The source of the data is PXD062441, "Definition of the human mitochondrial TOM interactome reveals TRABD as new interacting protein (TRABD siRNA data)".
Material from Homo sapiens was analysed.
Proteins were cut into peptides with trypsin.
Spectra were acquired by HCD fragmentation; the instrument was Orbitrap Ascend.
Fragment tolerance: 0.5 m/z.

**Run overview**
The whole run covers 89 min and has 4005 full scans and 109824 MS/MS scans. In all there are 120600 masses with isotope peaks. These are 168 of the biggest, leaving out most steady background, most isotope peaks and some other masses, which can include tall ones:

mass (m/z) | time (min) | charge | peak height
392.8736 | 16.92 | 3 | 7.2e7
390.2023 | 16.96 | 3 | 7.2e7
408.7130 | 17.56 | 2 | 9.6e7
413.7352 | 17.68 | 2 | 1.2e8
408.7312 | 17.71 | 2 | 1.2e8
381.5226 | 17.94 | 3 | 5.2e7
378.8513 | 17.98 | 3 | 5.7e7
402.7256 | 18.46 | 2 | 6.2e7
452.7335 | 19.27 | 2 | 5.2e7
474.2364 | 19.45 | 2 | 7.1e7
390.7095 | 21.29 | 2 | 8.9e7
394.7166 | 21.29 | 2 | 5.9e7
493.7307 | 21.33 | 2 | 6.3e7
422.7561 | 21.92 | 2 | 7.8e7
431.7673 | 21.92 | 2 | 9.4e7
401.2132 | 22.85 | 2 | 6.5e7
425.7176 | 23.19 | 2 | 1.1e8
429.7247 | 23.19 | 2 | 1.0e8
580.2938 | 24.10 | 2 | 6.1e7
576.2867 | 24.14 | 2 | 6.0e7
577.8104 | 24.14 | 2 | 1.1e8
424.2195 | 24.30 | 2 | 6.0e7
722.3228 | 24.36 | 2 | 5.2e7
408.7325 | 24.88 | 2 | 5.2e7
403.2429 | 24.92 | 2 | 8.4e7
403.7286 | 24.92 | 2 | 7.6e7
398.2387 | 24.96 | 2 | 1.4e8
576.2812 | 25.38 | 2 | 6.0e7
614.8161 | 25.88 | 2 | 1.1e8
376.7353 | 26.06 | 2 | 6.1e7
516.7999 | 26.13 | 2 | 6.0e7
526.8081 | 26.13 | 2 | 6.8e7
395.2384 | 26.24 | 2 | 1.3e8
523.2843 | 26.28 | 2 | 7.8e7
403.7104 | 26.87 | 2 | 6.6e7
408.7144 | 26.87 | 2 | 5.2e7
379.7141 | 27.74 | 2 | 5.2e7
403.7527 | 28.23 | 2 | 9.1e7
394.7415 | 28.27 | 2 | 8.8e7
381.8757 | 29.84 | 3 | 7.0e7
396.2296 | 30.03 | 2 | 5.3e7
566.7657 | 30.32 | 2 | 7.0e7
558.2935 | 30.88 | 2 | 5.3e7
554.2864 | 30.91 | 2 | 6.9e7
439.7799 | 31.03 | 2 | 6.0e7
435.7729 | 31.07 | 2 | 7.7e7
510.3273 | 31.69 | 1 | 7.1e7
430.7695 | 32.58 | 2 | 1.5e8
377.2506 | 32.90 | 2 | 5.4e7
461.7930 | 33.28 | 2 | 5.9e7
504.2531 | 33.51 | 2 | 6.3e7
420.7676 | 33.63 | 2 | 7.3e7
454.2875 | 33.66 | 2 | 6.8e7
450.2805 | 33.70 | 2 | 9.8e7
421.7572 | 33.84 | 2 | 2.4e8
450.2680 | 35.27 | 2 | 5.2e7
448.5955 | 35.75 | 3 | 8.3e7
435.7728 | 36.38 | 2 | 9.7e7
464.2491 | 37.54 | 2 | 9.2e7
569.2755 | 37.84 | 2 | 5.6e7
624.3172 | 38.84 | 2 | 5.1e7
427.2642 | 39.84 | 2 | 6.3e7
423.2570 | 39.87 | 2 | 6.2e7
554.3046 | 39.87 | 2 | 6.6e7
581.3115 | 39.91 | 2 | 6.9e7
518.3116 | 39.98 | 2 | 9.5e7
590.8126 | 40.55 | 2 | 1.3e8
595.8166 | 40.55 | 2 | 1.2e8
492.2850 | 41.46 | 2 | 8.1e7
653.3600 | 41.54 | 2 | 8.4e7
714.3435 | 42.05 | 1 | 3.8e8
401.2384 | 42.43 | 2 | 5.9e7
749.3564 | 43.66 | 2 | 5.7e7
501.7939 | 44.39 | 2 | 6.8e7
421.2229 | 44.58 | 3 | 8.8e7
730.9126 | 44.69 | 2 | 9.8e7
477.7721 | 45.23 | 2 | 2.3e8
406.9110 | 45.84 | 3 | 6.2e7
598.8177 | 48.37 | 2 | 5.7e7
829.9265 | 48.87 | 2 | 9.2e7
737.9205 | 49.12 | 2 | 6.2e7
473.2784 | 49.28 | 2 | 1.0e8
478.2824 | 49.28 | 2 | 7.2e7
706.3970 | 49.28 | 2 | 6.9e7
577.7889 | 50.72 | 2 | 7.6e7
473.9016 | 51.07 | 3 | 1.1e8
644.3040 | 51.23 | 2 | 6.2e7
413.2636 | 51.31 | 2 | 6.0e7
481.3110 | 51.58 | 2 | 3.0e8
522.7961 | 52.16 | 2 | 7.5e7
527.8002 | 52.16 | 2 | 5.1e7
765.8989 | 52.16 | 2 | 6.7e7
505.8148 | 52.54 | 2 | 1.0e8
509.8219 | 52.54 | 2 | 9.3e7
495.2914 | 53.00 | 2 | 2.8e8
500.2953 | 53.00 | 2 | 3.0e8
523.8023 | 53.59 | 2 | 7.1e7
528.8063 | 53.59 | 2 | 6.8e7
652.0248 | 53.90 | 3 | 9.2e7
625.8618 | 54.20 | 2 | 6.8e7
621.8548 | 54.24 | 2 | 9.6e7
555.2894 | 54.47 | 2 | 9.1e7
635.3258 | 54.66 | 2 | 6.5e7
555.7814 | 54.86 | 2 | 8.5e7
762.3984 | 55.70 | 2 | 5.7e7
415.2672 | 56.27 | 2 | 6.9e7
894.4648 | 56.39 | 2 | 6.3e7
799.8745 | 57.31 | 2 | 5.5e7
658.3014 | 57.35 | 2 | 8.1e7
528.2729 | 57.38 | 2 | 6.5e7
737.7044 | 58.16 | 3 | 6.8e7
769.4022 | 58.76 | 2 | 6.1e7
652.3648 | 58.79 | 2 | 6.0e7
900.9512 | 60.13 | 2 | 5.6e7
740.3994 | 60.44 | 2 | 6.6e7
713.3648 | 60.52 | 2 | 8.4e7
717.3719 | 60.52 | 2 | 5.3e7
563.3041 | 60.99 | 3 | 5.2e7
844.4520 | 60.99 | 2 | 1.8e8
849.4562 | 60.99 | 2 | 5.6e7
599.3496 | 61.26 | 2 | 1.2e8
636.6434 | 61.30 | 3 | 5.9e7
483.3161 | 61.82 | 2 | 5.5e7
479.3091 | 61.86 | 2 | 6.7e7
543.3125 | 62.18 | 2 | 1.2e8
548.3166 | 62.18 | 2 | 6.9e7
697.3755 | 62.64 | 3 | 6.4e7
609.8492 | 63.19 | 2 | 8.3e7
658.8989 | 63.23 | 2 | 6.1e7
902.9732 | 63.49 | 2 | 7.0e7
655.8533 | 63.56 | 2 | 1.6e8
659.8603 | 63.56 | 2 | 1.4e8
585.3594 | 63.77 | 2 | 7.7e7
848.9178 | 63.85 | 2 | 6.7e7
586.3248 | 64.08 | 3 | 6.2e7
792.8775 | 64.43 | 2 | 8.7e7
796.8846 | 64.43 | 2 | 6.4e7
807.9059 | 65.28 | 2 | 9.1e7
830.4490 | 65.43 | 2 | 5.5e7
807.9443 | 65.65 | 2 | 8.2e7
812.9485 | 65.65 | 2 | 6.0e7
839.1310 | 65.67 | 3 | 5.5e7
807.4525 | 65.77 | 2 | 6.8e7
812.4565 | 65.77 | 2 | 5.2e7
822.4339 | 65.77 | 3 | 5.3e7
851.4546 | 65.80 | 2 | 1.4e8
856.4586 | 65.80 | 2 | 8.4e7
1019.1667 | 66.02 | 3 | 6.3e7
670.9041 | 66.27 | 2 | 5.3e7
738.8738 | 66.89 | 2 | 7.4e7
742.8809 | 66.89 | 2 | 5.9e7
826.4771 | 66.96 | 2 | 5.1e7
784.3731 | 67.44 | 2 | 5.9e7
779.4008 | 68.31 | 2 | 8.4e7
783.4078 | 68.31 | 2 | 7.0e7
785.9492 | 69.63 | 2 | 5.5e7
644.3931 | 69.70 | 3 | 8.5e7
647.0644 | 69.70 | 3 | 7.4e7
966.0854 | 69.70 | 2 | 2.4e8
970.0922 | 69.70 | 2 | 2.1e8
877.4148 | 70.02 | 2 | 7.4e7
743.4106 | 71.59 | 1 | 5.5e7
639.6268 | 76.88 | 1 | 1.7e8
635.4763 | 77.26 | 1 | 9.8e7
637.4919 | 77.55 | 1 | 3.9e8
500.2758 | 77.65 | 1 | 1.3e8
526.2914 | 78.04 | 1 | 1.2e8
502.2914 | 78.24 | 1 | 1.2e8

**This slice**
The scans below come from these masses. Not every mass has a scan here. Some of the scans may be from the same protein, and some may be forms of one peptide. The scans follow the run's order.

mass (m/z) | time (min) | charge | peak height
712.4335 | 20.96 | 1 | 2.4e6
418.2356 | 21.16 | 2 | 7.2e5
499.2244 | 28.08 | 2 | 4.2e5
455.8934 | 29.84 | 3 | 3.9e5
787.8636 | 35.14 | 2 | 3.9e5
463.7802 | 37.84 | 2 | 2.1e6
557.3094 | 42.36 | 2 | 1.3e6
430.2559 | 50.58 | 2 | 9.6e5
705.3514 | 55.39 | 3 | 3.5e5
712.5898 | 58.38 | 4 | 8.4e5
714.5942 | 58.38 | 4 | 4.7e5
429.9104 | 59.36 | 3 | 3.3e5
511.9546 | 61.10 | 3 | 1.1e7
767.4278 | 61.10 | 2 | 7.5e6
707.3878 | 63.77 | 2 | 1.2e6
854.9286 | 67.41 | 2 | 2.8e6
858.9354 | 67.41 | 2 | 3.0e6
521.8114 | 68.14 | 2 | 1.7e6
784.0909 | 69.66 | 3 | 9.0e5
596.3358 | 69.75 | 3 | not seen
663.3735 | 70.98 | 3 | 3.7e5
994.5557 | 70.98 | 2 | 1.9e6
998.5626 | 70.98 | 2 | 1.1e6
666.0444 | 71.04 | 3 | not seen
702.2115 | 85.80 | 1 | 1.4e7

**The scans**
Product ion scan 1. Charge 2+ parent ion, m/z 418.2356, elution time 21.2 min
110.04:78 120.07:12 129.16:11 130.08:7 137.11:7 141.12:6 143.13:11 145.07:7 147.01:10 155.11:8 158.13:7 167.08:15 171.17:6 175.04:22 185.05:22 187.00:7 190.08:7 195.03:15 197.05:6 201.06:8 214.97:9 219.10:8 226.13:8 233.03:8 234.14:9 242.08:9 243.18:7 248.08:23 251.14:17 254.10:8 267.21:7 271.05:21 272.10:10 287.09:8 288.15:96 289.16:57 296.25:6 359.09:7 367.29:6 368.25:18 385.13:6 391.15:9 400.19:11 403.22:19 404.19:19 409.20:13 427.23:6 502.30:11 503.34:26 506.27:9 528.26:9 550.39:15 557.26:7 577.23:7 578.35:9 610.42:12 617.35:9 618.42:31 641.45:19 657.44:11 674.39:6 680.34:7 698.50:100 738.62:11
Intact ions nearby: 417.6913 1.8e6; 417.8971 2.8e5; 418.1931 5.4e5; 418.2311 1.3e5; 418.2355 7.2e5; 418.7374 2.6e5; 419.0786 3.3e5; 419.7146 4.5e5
Best match: HGLTLER[+10.0083]
Estimated probability: 99%
Source protein: Enhancer of mRNA-decapping protein 3 (EDC3, Q96F86)
Peak labels: a2 or y1-H2O at 167.08, y1 at 185.05, b2 at 195.03, y2-H2O at 296.25, b4-H2O at 391.15, y3 at 427.23, y4 at 528.26, y5 at 641.45, y6-H2O at 680.34, y6 at 698.50

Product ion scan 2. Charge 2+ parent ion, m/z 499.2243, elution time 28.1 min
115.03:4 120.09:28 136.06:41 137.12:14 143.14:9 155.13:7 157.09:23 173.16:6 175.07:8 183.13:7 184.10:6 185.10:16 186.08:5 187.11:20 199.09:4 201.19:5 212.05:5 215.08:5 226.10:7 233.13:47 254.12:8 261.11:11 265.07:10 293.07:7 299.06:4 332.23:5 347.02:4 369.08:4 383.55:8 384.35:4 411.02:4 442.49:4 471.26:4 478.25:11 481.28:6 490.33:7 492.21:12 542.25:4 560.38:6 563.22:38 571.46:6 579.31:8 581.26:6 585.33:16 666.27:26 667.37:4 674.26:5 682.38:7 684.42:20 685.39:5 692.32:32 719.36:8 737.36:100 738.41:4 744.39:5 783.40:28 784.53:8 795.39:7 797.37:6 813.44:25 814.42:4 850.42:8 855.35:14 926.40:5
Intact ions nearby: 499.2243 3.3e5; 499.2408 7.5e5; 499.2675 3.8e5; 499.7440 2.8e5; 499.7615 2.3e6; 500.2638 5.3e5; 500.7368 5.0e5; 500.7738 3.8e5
Best match: AAYEAFC[+57.0215]R[+10.0083]
Estimated probability: 99%
Source protein: Succinate-semialdehyde dehydrogenase, mitochondrial (ALDH5A1, P51649)
Peak labels: a2 at 115.03, imm(F) at 120.09, imm(Y) at 136.06, b2 at 143.14, y1 at 185.10, a5 at 478.25, precursor-H2O++ at 490.33, y3 at 492.21, y4 at 563.22, y5-H2O at 674.26, y5 at 692.32, b7-H2O at 795.39, b7 at 813.44, b7 iso1 at 814.42, y6 at 855.35, y7 at 926.40

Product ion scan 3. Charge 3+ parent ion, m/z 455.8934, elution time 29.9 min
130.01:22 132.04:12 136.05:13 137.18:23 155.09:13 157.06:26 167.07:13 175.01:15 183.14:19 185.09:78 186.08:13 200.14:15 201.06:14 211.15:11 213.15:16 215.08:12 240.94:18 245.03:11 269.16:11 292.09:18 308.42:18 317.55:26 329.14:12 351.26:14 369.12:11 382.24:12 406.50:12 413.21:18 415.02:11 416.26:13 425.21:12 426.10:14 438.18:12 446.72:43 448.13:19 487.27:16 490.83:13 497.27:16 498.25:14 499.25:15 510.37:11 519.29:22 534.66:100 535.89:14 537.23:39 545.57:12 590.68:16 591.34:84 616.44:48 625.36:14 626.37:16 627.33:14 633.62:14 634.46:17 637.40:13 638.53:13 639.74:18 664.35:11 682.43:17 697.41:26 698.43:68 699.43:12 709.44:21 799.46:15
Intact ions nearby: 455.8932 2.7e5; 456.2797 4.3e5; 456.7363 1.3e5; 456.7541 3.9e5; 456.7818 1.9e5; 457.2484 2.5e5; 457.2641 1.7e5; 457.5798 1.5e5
Best match: SPLAQMEEER[+10.0083]R[+10.0083]
Estimated probability: 99%
Source protein: Septin-7 (SEPTIN7, Q16181)
Peak labels: a2 at 157.06, b2-H2O or y1-H2O at 167.07, y1 or b2 at 185.09, y2 at 351.26, b4 at 369.12, b5 at 497.27, y7++ or b9-H2O++ at 499.25, y8++ at 534.66, y9++ or b10++ at 591.34, y10++ at 639.74

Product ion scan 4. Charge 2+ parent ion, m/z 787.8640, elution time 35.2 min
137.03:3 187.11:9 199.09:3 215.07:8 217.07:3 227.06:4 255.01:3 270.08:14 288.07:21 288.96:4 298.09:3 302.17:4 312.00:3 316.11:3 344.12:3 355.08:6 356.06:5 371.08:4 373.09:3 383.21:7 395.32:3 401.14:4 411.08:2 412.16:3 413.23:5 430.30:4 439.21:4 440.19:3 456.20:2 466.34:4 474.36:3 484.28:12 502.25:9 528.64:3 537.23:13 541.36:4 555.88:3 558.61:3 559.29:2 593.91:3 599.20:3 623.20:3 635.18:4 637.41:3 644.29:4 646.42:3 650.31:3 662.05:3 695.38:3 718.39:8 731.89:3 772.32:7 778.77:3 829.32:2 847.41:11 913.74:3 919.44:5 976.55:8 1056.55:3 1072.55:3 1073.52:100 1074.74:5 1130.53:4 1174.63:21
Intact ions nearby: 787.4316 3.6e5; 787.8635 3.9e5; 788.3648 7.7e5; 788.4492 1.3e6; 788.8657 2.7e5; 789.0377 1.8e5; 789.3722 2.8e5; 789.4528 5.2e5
Best match: ADTLTPEEC[+57.0215]QQFK[+8.0142]
Estimated probability: 99%
Source protein: Septin-7 (SEPTIN7, Q16181)
Peak labels: b2 at 187.11, b3-H2O at 270.08, b3 at 288.07, y2 at 302.17, b4-H2O at 383.21, b4 at 401.14, y3-NH3 at 413.23, y3 at 430.30, a5 at 474.36, b5-H2O at 484.28, b5 at 502.25, y8++ at 537.23, y4-NH3 at 541.36, y5 at 718.39, y6 at 847.41, y7 at 976.55, y8-NH3 at 1056.55, y8 at 1073.52, y9 at 1174.63

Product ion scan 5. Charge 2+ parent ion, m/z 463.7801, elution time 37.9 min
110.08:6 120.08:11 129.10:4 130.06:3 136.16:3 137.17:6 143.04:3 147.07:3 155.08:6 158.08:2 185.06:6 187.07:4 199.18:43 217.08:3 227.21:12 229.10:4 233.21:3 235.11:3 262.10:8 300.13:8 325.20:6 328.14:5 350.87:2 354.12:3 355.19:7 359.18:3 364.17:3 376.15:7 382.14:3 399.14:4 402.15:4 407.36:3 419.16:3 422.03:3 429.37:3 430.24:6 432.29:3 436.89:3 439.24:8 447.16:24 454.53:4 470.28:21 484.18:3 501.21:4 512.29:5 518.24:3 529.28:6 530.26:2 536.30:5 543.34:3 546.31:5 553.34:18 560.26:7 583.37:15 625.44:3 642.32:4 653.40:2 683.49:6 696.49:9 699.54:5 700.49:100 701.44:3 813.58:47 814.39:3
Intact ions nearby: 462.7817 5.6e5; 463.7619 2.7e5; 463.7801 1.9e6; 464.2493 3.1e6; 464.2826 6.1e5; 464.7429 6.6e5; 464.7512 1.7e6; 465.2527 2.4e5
Best match: ILFNNAVK[+8.0142]
Estimated probability: 99%
Source protein: Asparagine synthetase [glutamine-hydrolyzing] (ASNS, P08243)
Peak labels: imm(F) at 120.08, y1-H2O at 137.17, y1 at 155.08, a2 at 199.18, b2 at 227.21, y3 at 325.20, y4 at 439.24, b4-H2O at 470.28, y5-NH3 at 536.30, y5 at 553.34, y6 at 700.49, y6 iso1 at 701.44, y7 at 813.58, y7 iso1 at 814.39

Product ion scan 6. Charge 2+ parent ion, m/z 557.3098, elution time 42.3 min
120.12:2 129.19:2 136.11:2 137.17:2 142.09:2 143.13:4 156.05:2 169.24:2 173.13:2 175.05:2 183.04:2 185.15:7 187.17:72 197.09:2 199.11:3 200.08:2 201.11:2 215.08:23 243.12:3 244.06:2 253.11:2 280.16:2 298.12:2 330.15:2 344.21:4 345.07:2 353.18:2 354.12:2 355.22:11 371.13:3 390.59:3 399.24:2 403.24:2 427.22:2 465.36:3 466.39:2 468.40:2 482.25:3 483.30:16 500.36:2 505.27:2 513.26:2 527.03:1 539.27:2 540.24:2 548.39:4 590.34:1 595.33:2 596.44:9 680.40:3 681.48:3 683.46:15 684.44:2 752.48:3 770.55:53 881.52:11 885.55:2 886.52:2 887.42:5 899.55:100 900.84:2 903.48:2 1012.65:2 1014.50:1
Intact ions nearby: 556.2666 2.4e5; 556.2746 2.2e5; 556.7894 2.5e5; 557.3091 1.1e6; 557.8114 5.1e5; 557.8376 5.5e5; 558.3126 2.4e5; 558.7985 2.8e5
Best match: TLESSIQGLR[+10.0083]
Estimated probability: 99%
Source protein: Actin-related protein 2/3 complex subunit 1A (ARPC1A, Q92747)
Peak labels: y1 at 185.15, a2 at 187.17, b2 at 215.08, b3 at 344.21, y3 at 355.22, a4 at 403.24, y4-H2O at 465.36, y4 at 483.30, precursor-H2O++ at 548.39, y5 at 596.44, y6 at 683.46, y6 iso1 at 684.44, y7-H2O at 752.48, y7 at 770.55, y8-H2O at 881.52, y8 at 899.55, y9 at 1012.65

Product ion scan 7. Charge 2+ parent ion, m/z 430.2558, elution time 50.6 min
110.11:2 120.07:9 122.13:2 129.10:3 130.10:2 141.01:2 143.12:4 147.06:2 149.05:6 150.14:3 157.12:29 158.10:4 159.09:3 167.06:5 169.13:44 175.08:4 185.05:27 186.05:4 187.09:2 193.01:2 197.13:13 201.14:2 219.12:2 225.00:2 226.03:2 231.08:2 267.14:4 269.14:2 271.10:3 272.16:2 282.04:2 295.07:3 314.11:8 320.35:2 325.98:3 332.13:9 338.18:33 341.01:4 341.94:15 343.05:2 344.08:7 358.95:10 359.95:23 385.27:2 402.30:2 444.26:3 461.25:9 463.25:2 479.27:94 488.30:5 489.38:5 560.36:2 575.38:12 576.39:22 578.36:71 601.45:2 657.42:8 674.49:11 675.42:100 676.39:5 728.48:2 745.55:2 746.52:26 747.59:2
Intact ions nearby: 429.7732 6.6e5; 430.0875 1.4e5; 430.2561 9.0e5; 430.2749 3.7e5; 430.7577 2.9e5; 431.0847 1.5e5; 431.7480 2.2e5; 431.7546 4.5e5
Best match: IAPVFFR[+10.0083]
Estimated probability: 99%
Source protein: 3-hydroxyisobutyryl-CoA hydrolase, mitochondrial (HIBCH, Q6NVY1)
Peak labels: imm(F) at 120.07, a2 at 157.12, y1 or b2 at 185.05, y2-H2O at 314.11, y2 at 332.13, y5++ at 338.18, y3-H2O at 461.25, y3 at 479.27, y4-H2O at 560.36, y4 at 578.36, y5 at 675.42, y5 iso1 at 676.39, y6 at 746.52, y6 iso1 at 747.59

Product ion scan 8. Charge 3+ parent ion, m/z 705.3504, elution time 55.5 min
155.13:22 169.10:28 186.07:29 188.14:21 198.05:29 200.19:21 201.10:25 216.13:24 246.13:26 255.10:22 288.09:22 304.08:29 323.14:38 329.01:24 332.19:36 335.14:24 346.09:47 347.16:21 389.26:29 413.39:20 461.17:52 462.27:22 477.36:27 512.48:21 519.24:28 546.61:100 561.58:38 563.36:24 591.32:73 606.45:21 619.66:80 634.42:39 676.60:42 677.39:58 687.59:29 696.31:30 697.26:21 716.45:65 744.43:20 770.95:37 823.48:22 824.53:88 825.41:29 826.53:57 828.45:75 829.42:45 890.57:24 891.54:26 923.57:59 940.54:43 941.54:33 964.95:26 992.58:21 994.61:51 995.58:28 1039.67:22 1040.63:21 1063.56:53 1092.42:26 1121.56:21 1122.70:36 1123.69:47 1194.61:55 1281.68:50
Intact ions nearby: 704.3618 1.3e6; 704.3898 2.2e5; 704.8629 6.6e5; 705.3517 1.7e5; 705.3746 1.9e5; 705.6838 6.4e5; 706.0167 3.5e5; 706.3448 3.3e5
Best match: ANC[+57.0215]IDSTASAEAVFASEVK[+8.0142]K[+8.0142]
Estimated probability: 99%
Source protein: rRNA 2'-O-methyltransferase fibrillarin (FBL, P22087)
Peak labels: y1 at 155.13, b2-NH3 at 169.10, b2 at 186.07, b3-NH3 at 329.01, b3 at 346.09, y4 at 519.24, y5 at 606.45, y6 at 677.39, y15++ at 770.95, y7 at 824.53, y7 iso1 at 825.41, y16++ at 828.45, y8 at 923.57, y18++ at 964.95, y9 at 994.61, y9 iso1 at 995.58, y10 at 1123.69, y11 at 1194.61, y12 at 1281.68

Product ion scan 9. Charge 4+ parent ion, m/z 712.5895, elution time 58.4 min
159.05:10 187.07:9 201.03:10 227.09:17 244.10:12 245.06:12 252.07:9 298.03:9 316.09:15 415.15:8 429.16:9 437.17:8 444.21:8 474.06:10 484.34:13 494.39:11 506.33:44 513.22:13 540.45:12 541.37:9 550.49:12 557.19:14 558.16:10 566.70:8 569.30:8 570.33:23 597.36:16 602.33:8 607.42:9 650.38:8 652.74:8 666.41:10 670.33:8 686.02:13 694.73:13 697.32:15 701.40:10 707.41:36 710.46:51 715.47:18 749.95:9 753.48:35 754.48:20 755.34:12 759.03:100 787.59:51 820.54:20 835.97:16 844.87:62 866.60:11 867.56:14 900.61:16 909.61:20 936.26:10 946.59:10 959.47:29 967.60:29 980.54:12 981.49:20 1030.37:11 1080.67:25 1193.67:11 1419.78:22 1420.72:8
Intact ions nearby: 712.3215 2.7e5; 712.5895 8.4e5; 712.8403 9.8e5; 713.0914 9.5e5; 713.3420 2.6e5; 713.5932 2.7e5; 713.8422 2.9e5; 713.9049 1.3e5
Best match: IGEEQSAEDAEDGPPELLFIHGGHTAK
Estimated probability: 99%
Source protein: Histone-binding protein RBBP7 (RBBP7, Q16576)
Peak labels: b4 at 429.16, y13+++ at 474.06, y9++ at 484.34, y14+++ at 506.33, y5 at 513.22, b5 at 557.19, y6 at 570.33, y11++ at 597.36, b13++ at 666.41, b7-H2O at 697.32, y7 at 707.41, y13++ at 710.46, b7 at 715.47, y14-H2O++ at 749.95, y14++ at 759.03, y15++ at 787.59, y8 at 820.54, y16-H2O++ at 835.97, y16++ at 844.87, y17-H2O++ at 900.61, y17++ at 909.61, b9 at 959.47, y9 at 967.60, b10 at 1030.37, y10 at 1080.67, y11 at 1193.67, y13 at 1419.78, y13 iso1 at 1420.72

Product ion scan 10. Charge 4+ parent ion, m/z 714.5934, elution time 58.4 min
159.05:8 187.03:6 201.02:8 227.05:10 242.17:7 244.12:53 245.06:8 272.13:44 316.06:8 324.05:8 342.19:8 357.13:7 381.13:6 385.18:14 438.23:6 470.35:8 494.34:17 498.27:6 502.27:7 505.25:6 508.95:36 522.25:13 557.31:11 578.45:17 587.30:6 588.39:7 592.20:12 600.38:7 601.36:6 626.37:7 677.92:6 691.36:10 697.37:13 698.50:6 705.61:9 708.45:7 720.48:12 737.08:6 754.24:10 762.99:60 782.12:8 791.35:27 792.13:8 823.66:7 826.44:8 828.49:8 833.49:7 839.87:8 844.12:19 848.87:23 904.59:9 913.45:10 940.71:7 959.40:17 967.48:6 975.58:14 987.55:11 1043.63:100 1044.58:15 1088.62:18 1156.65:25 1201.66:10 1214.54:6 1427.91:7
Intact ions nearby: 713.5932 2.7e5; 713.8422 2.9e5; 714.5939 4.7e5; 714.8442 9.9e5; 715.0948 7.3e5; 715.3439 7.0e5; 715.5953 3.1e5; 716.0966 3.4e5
Compared with scan 9, the neutral mass is about 8.02 Da heavier. Recurring here: that scan's b5 and b9. Shifted by that mass: scan 9's y6 to 578.45, y8 to 828.49, y9 to 975.58, y10 to 1088.62, y11 to 1201.66.
Best match: IGEEQSAEDAEDGPPELLFIHGGHTAK[+8.0142]
Estimated probability: 99%
Source protein: Histone-binding protein RBBP7 (RBBP7, Q16576)
Peak labels: a3 at 272.13, y14+++ at 508.95, b5 at 557.31, y6 at 578.45, b6-H2O at 626.37, b7-H2O or y7-H2O at 697.37, y13-H2O++ or b14-H2O++ at 705.61, y14++ at 762.99, y15++ at 791.35, b8-H2O at 826.44, y8 at 828.49, b24+++ at 844.12, y16++ at 848.87, y17-H2O++ at 904.59, y17++ at 913.45, b9 at 959.40, y9 at 975.58, y10 at 1088.62, y11 at 1201.66, y13 at 1427.91

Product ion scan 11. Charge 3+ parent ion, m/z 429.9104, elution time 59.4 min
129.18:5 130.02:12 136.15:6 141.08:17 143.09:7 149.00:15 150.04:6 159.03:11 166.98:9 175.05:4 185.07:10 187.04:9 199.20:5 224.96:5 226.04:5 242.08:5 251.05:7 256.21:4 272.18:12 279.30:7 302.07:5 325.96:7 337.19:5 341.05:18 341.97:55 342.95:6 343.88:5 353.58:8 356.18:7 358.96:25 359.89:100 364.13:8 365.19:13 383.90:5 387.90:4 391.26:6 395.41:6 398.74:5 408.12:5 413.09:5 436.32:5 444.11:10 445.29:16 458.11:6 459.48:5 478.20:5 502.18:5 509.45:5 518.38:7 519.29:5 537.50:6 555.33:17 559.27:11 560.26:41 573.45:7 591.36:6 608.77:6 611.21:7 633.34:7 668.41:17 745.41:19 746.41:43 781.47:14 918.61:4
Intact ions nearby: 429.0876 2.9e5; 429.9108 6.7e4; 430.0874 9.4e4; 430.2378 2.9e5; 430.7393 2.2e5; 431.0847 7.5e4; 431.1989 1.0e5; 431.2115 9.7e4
Best match: AAGGLHLLPWSR[+10.0083]
Estimated probability: 99%
Source protein: Uncharacterized protein KIAA2013 (KIAA2013, Q8IYS2)
Peak labels: b2 at 143.09, imm(W) at 159.03, y1 at 185.07, y2 at 272.18, y6++ at 391.26, y4 at 555.33, y10++ at 573.45, y11++ at 608.77, y5 at 668.41, y6 at 781.47, y7 at 918.61

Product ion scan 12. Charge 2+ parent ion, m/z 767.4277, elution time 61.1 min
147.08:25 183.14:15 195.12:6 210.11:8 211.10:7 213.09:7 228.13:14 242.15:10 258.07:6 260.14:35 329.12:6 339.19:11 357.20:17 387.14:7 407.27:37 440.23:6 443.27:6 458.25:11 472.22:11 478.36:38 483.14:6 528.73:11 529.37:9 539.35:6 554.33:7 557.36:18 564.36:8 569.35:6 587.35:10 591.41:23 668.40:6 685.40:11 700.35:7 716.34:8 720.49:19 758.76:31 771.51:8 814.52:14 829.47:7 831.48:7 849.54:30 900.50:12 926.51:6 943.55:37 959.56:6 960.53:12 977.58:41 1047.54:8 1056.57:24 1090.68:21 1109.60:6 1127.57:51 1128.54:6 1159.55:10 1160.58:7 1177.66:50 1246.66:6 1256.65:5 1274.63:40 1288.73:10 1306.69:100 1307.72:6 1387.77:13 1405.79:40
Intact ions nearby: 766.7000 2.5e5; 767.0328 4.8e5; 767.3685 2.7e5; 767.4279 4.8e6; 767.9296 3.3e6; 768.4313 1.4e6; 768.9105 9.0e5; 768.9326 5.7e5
Best match: KVESLQEEIAFLK
Estimated probability: 99%
Source protein: Vimentin (VIM, P08670)
Peak labels: y1 at 147.08, b2-H2O at 210.11, b2 at 228.13, y2-H2O at 242.15, y2 at 260.14, a3 at 329.12, b3-H2O at 339.19, b3 at 357.20, y3 at 407.27, b8++ at 472.22, y4 at 478.36, b9++ at 528.73, a5 at 529.37, b5-H2O at 539.35, b5 at 557.36, b10++ at 564.36, y5 at 591.41, b6-NH3 at 668.40, b6 at 685.40, y6 at 720.49, precursor-H2O++ at 758.76, b7 at 814.52, y7-H2O at 831.48, y7 at 849.54, b8-NH3 at 926.51, b8 at 943.55, y8-H2O at 959.56, y8-NH3 at 960.53, y8 at 977.58, b9 at 1056.57, y9 at 1090.68, b10-H2O at 1109.60, b10 at 1127.57, b10 iso1 at 1128.54, y10 at 1177.66, a11 at 1246.66, b11-H2O at 1256.65, b11 at 1274.63, y11-H2O at 1288.73, y11 at 1306.69, y11 iso1 at 1307.72, b12 at 1387.77, y12 at 1405.79

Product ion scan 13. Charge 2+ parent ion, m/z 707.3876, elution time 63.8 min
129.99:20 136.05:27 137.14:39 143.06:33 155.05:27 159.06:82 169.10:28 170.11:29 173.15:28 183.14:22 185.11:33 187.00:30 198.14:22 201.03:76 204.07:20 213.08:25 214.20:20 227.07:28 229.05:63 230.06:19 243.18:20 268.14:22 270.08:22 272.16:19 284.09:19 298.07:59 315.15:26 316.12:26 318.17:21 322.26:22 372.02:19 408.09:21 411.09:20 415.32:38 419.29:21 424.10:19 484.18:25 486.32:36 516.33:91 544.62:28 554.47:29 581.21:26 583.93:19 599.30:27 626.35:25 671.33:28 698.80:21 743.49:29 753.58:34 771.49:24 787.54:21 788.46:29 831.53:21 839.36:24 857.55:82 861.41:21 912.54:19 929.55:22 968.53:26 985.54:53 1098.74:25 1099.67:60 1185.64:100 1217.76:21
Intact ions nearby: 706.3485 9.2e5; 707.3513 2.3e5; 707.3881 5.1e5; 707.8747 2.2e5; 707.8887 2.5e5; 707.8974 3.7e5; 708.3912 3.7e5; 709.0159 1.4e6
Best match: VESLQEEIAFLK[+8.0142]
Estimated probability: 99%
Source protein: Vimentin (VIM, P08670)
Peak labels: y1-H2O at 137.14, y1 at 155.05, a2 at 201.03, b2 at 229.05, y2 at 268.14, b3-H2O at 298.07, b3 at 316.12, y3 at 415.32, y4 at 486.32, y5 at 599.30, y7 at 857.55, y8-NH3 at 968.53, y8 at 985.54, y9 at 1098.74, y10 at 1185.64

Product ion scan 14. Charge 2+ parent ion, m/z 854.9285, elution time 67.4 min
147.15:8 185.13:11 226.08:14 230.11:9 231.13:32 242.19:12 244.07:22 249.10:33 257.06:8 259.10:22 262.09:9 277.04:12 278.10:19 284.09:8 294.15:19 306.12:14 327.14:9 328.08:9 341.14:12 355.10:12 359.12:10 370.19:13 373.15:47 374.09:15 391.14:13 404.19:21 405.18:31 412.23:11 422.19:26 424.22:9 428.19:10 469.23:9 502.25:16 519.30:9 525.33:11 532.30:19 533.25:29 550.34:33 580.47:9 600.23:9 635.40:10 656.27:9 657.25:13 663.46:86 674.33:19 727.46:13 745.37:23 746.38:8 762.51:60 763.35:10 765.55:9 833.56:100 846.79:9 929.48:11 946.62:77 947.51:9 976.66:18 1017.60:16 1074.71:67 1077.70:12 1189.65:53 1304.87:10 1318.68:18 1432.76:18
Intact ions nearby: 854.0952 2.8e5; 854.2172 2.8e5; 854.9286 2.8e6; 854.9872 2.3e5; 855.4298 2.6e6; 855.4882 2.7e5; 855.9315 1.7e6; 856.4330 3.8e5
Best match: EFNEDGALAVLQQFK
Estimated probability: 99%
Source protein: Heterogeneous nuclear ribonucleoprotein Q (SYNCRIP, O60506)
Peak labels: y1 at 147.15, a2 at 249.10, b2-H2O at 259.10, b2 at 277.04, y2 at 294.15, b3-H2O at 373.15, b3 at 391.14, y3-H2O at 404.19, y3 at 422.19, b4-H2O at 502.25, y4-H2O at 532.30, y4-NH3 at 533.25, y4 at 550.34, b5 at 635.40, y5 at 663.46, b6-H2O at 674.33, b7-H2O or y6-NH3 at 745.37, y6 at 762.51, y7 at 833.56, b9-H2O or y8-NH3 at 929.48, y8 at 946.62, y9 at 1017.60, y10 at 1074.71, y11 at 1189.65, y12 at 1318.68, y13 at 1432.76

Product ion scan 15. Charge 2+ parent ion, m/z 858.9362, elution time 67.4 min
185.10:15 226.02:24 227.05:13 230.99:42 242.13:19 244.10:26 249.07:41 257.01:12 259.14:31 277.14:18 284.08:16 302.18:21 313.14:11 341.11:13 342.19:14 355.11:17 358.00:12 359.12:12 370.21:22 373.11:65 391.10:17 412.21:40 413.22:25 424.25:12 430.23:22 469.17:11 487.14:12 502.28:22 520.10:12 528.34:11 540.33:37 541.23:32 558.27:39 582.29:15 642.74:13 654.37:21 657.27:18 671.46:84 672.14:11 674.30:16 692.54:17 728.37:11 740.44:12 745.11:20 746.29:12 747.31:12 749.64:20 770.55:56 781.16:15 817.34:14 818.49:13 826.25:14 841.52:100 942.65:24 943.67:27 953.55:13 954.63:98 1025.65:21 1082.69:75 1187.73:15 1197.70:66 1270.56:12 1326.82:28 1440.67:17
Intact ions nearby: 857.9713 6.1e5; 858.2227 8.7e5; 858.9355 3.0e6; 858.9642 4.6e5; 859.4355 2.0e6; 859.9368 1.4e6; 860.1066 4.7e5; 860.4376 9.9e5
Compared with scan 14, the neutral mass is about 8.02 Da heavier. The peaks in common include that scan's b2 and b3. Moved by the same mass: that scan's y2 to 302.18, y3 to 430.23, y4 to 558.27, y5 to 671.46, y6 to 770.55.
Best match: EFNEDGALAVLQQFK[+8.0142]
Estimated probability: 99%
Source protein: Heterogeneous nuclear ribonucleoprotein Q (SYNCRIP, O60506)
Peak labels: a2 at 249.07, b2-H2O at 259.14, b2 at 277.14, y2 at 302.18, b3-H2O at 373.11, b3 at 391.10, y3-H2O at 412.21, y3 at 430.23, b4-H2O at 502.28, b4 at 520.10, y4-H2O at 540.33, y4 at 558.27, y5-NH3 at 654.37, y5 at 671.46, b6-H2O at 674.30, y6 at 770.55, y7 at 841.52, y8 at 954.63, y9 at 1025.65, y10 at 1082.69, y11 at 1197.70, b12-NH3 at 1270.56, y12 at 1326.82, y13 at 1440.67

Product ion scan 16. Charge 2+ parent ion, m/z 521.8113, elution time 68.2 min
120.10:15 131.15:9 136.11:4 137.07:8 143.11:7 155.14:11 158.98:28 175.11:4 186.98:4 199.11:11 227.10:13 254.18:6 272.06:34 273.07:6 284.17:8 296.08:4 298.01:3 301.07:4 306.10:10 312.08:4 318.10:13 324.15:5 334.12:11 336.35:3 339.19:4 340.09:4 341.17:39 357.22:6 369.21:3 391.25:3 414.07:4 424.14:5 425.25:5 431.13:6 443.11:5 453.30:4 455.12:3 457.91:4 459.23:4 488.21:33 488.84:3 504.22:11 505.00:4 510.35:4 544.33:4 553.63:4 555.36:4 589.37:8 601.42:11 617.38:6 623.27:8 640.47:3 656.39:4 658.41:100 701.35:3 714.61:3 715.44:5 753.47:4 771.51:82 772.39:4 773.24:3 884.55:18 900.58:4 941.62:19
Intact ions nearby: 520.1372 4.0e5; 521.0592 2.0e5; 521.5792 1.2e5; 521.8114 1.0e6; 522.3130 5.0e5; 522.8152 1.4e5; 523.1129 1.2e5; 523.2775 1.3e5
Best match: TGLLGIFWK[+8.0142]
Estimated probability: 99%
Source protein: Protein kish-A (TMEM167A, Q8TBQ9)
Peak labels: imm(F) at 120.10, a2 at 131.15, y1-H2O at 137.07, y1 at 155.14, b3-H2O at 254.18, b3 at 272.06, y2-NH3 at 324.15, y2 at 341.17, a4 at 357.22, y3 at 488.21, b6 at 555.36, y4 at 601.42, y5 at 658.41, y6-H2O at 753.47, y6 at 771.51, y6 iso1 at 772.39, y7 at 884.55, y8 at 941.62

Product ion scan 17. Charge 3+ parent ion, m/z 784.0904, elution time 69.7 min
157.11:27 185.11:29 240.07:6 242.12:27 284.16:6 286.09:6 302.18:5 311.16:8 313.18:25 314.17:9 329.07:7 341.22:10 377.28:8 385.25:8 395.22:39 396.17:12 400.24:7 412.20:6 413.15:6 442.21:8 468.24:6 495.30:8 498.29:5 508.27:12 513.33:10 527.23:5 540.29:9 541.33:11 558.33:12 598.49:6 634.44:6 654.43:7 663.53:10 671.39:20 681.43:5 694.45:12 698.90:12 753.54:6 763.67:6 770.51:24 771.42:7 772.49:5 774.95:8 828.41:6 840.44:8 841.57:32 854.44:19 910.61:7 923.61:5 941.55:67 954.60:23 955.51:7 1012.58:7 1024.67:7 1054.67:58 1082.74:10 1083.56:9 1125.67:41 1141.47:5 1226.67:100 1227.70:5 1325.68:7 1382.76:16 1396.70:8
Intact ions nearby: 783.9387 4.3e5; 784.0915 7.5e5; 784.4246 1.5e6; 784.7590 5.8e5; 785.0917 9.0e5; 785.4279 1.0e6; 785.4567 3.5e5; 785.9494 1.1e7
Relative to scan 15, this peptide measures about 633.39 Da heavier. The peaks in common include that scan's y2, y4, y5, y6, y7, y8 and y10. Shifted by that mass: that scan's b2 to 910.61 (b8 here), b3 to 1024.67 (b9 here).
Best match: AIEALK[+8.0142]EFNEDGALAVLQQFK[+8.0142]
Estimated probability: 99%
Source protein: Heterogeneous nuclear ribonucleoprotein Q (SYNCRIP, O60506)
Peak labels: a2 at 157.11, b2 at 185.11, y2-H2O at 284.16, y2 at 302.18, b4 at 385.25, b5 at 498.29, y4-H2O at 540.29, y4-NH3 at 541.33, y4 at 558.33, b6 at 634.44, b12++ at 663.53, y5 at 671.39, b13++ at 698.90, y6-NH3 at 753.54, y6 at 770.51, y6 iso1 at 771.42, b16++ at 840.44, y7 at 841.57, b8 at 910.61, y8 at 954.60, y8 iso1 at 955.51, b9 at 1024.67, y10 at 1082.74, b12 at 1325.68, b13 at 1396.70

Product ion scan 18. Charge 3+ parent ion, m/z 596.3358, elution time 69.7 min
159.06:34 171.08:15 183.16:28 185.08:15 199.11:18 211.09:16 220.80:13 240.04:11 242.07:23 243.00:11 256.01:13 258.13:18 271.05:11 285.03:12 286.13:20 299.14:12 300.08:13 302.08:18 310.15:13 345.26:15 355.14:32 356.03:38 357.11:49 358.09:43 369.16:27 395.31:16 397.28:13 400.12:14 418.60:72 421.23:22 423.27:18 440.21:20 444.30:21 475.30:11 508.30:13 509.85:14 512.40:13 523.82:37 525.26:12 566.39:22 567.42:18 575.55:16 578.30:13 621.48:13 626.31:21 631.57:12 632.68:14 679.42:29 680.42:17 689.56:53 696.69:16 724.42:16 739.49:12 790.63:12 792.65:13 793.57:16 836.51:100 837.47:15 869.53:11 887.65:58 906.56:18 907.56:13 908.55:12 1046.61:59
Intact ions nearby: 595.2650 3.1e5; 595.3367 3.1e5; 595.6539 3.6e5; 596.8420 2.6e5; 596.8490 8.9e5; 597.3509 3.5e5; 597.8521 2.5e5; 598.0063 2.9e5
Best match: WSLALGLPLPLGEHAGR
Estimated probability: 90%
Source protein: Enhancer of mRNA-decapping protein 3 (EDC3, Q96F86)
Peak labels: imm(W) at 159.06, y3-NH3 or b5++ at 286.13, b3-H2O at 369.16, y8++ at 418.60, y4-NH3 at 423.27, y4 at 440.21, y9++ at 475.30, y10++ at 523.82, y6 at 626.31, y7 at 739.49, y8 at 836.51, y8 iso1 at 837.47, y10 at 1046.61

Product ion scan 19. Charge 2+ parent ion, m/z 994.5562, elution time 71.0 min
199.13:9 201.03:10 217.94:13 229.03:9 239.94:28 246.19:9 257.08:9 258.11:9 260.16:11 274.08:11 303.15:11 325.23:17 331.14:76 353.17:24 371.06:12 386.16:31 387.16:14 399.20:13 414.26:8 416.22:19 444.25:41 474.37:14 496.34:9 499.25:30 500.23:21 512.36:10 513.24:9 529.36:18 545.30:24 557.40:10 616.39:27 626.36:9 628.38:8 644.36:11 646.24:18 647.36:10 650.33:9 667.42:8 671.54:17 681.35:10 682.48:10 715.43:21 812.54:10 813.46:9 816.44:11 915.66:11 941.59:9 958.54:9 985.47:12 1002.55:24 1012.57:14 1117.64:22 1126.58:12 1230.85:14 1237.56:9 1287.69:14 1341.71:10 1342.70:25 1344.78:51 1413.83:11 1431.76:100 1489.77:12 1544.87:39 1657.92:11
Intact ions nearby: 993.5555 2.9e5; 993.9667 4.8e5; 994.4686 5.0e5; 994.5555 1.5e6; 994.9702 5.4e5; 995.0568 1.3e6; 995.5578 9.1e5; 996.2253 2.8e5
Best match: IGC[+57.0215]LLSGGLDSSLVAATLLK
Estimated probability: 99%
Source protein: Asparagine synthetase [glutamine-hydrolyzing] (ASNS, P08243)
Peak labels: y2 at 260.16, a3 at 303.15, b3 at 331.14, a4 at 416.22, b4 at 444.25, y4 at 474.37, a5 at 529.36, y5 at 545.30, b5 at 557.40, y6 at 616.39, b6-H2O at 626.36, b6 at 644.36, y7 at 715.43, y9 at 915.66, precursor-H2O++ at 985.47, y10 at 1002.55, y11 at 1117.64, y12 at 1230.85, y13 at 1287.69, y14 at 1344.78, y15 at 1431.76, y16 at 1544.87, y17 at 1657.92

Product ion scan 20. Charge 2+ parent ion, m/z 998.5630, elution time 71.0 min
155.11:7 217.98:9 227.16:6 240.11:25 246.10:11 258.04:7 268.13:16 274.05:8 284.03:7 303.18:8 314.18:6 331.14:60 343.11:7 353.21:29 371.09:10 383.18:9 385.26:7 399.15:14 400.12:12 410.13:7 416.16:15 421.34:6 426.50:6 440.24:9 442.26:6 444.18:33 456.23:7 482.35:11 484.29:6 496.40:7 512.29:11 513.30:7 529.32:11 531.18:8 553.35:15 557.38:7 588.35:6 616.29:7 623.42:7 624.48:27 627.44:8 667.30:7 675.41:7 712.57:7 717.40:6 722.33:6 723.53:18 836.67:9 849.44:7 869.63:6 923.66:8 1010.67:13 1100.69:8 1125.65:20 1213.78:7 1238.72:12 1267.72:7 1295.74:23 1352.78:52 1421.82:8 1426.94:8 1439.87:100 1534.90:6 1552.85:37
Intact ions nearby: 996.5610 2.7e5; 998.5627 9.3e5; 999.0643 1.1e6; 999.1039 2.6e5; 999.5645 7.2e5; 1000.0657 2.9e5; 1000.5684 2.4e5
Compared with scan 19, this peptide measures about 8.01 Da heavier. The peaks in common include that scan's b3, b4 and b5. Moved by the same mass: scan 19's y2 to 268.13, y4 to 482.35, y5 to 553.35, y6 to 624.48, y7 to 723.53.
Best match: IGC[+57.0215]LLSGGLDSSLVAATLLK[+8.0142]
Estimated probability: 99%
Source protein: Asparagine synthetase [glutamine-hydrolyzing] (ASNS, P08243)
Peak labels: y1 at 155.11, y2 at 268.13, a3 at 303.18, b3 at 331.14, a4 at 416.16, b4 at 444.18, y4 at 482.35, a5 at 529.32, y5 at 553.35, b5 at 557.38, a6 at 616.29, y6 at 624.48, y7 at 723.53, y8 at 836.67, y9 at 923.66, y10 at 1010.67, y11 at 1125.65, y12 at 1238.72, y13 at 1295.74, y14 at 1352.78, y15-H2O at 1421.82, y15 at 1439.87, y16-H2O at 1534.90, y16 at 1552.85

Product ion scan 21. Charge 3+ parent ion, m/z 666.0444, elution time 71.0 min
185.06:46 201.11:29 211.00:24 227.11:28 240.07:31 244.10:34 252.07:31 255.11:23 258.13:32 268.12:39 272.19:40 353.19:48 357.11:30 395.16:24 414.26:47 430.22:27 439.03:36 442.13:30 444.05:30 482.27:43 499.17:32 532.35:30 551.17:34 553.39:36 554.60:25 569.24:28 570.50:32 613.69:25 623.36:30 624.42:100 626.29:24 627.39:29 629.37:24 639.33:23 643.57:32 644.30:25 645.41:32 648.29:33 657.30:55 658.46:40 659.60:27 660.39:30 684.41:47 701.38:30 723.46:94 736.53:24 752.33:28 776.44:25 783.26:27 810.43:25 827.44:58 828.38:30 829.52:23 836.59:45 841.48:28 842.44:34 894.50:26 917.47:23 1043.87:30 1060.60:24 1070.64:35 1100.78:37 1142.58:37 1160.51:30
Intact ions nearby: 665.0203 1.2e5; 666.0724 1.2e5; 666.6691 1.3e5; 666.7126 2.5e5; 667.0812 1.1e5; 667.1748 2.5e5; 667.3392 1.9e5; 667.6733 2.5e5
The same neutral mass as scan 20, in a different charge state and at about the same time. The peaks in common include scan 20's y2, y4, y5, y6, y7 and y8.
Best match: IGC[+57.0215]LLSGGLDSSLVAATLLK[+8.0142]
Estimated probability: 90%
Source protein: Asparagine synthetase [glutamine-hydrolyzing] (ASNS, P08243)
Peak labels: y2 at 268.12, y4 at 482.27, y5 at 553.39, y6 at 624.42, b6-H2O at 626.29, y13-H2O++ at 639.33, b6 at 644.30, y13++ at 648.29, precursor-H2O+++ at 660.39, b7 at 701.38, y7 at 723.46, y8 at 836.59, b12 at 1160.51

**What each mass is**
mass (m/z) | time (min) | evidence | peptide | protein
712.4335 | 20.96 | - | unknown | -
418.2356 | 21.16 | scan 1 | HGLTLER[+10.0083] | EDC3
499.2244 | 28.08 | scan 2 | AAYEAFC[+57.0215]R[+10.0083] | ALDH5A1
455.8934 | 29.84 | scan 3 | SPLAQMEEER[+10.0083]R[+10.0083] | SEPTIN7
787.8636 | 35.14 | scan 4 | ADTLTPEEC[+57.0215]QQFK[+8.0142] | SEPTIN7
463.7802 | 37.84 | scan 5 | ILFNNAVK[+8.0142] | ASNS
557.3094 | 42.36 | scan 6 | TLESSIQGLR[+10.0083] | ARPC1A
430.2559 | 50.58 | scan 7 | IAPVFFR[+10.0083] | HIBCH
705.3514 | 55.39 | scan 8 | ANC[+57.0215]IDSTASAEAVFASEVK[+8.0142]K[+8.0142] | FBL
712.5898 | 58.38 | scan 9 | IGEEQSAEDAEDGPPELLFIHGGHTAK | RBBP7
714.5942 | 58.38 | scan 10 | IGEEQSAEDAEDGPPELLFIHGGHTAK[+8.0142] | RBBP7
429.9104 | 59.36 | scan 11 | AAGGLHLLPWSR[+10.0083] | KIAA2013
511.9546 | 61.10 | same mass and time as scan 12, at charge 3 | KVESLQEEIAFLK | VIM
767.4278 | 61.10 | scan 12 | KVESLQEEIAFLK | VIM
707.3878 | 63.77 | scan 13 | VESLQEEIAFLK[+8.0142] | VIM
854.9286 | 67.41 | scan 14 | EFNEDGALAVLQQFK | SYNCRIP
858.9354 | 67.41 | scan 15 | EFNEDGALAVLQQFK[+8.0142] | SYNCRIP
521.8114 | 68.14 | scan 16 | TGLLGIFWK[+8.0142] | TMEM167A
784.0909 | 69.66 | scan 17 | AIEALK[+8.0142]EFNEDGALAVLQQFK[+8.0142] | SYNCRIP
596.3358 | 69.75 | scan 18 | WSLALGLPLPLGEHAGR | EDC3
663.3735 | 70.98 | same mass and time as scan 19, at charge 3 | IGC[+57.0215]LLSGGLDSSLVAATLLK | ASNS
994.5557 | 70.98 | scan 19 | IGC[+57.0215]LLSGGLDSSLVAATLLK | ASNS
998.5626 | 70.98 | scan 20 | IGC[+57.0215]LLSGGLDSSLVAATLLK[+8.0142] | ASNS
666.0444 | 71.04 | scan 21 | IGC[+57.0215]LLSGGLDSSLVAATLLK[+8.0142] | ASNS
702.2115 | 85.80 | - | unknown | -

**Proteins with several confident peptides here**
- Scans 1 and 18: 2 peptides of Enhancer of mRNA-decapping protein 3 (EDC3, Q96F86). These scans cover residues 297-303 and 457-473 of its 508 residues.
- Scans 3 and 4: 2 peptides of Septin-7 (SEPTIN7, Q16181). These scans cover residues 196-208 and 334-344 of its 437 residues.
- Scans 5, 19, 20 and 21: 2 peptides of Asparagine synthetase [glutamine-hydrolyzing] (ASNS, P08243). These scans cover residues 237-244 and 253-272 of its 561 residues.
- Scans 12 and 13: 2 peptides of Vimentin (VIM, P08670). These scans cover residues 223-235 of its 466 residues.
- Scans 14, 15 and 17: 2 peptides of Heterogeneous nuclear ribonucleoprotein Q (SYNCRIP, O60506). These scans cover residues 61-81 of its 623 residues.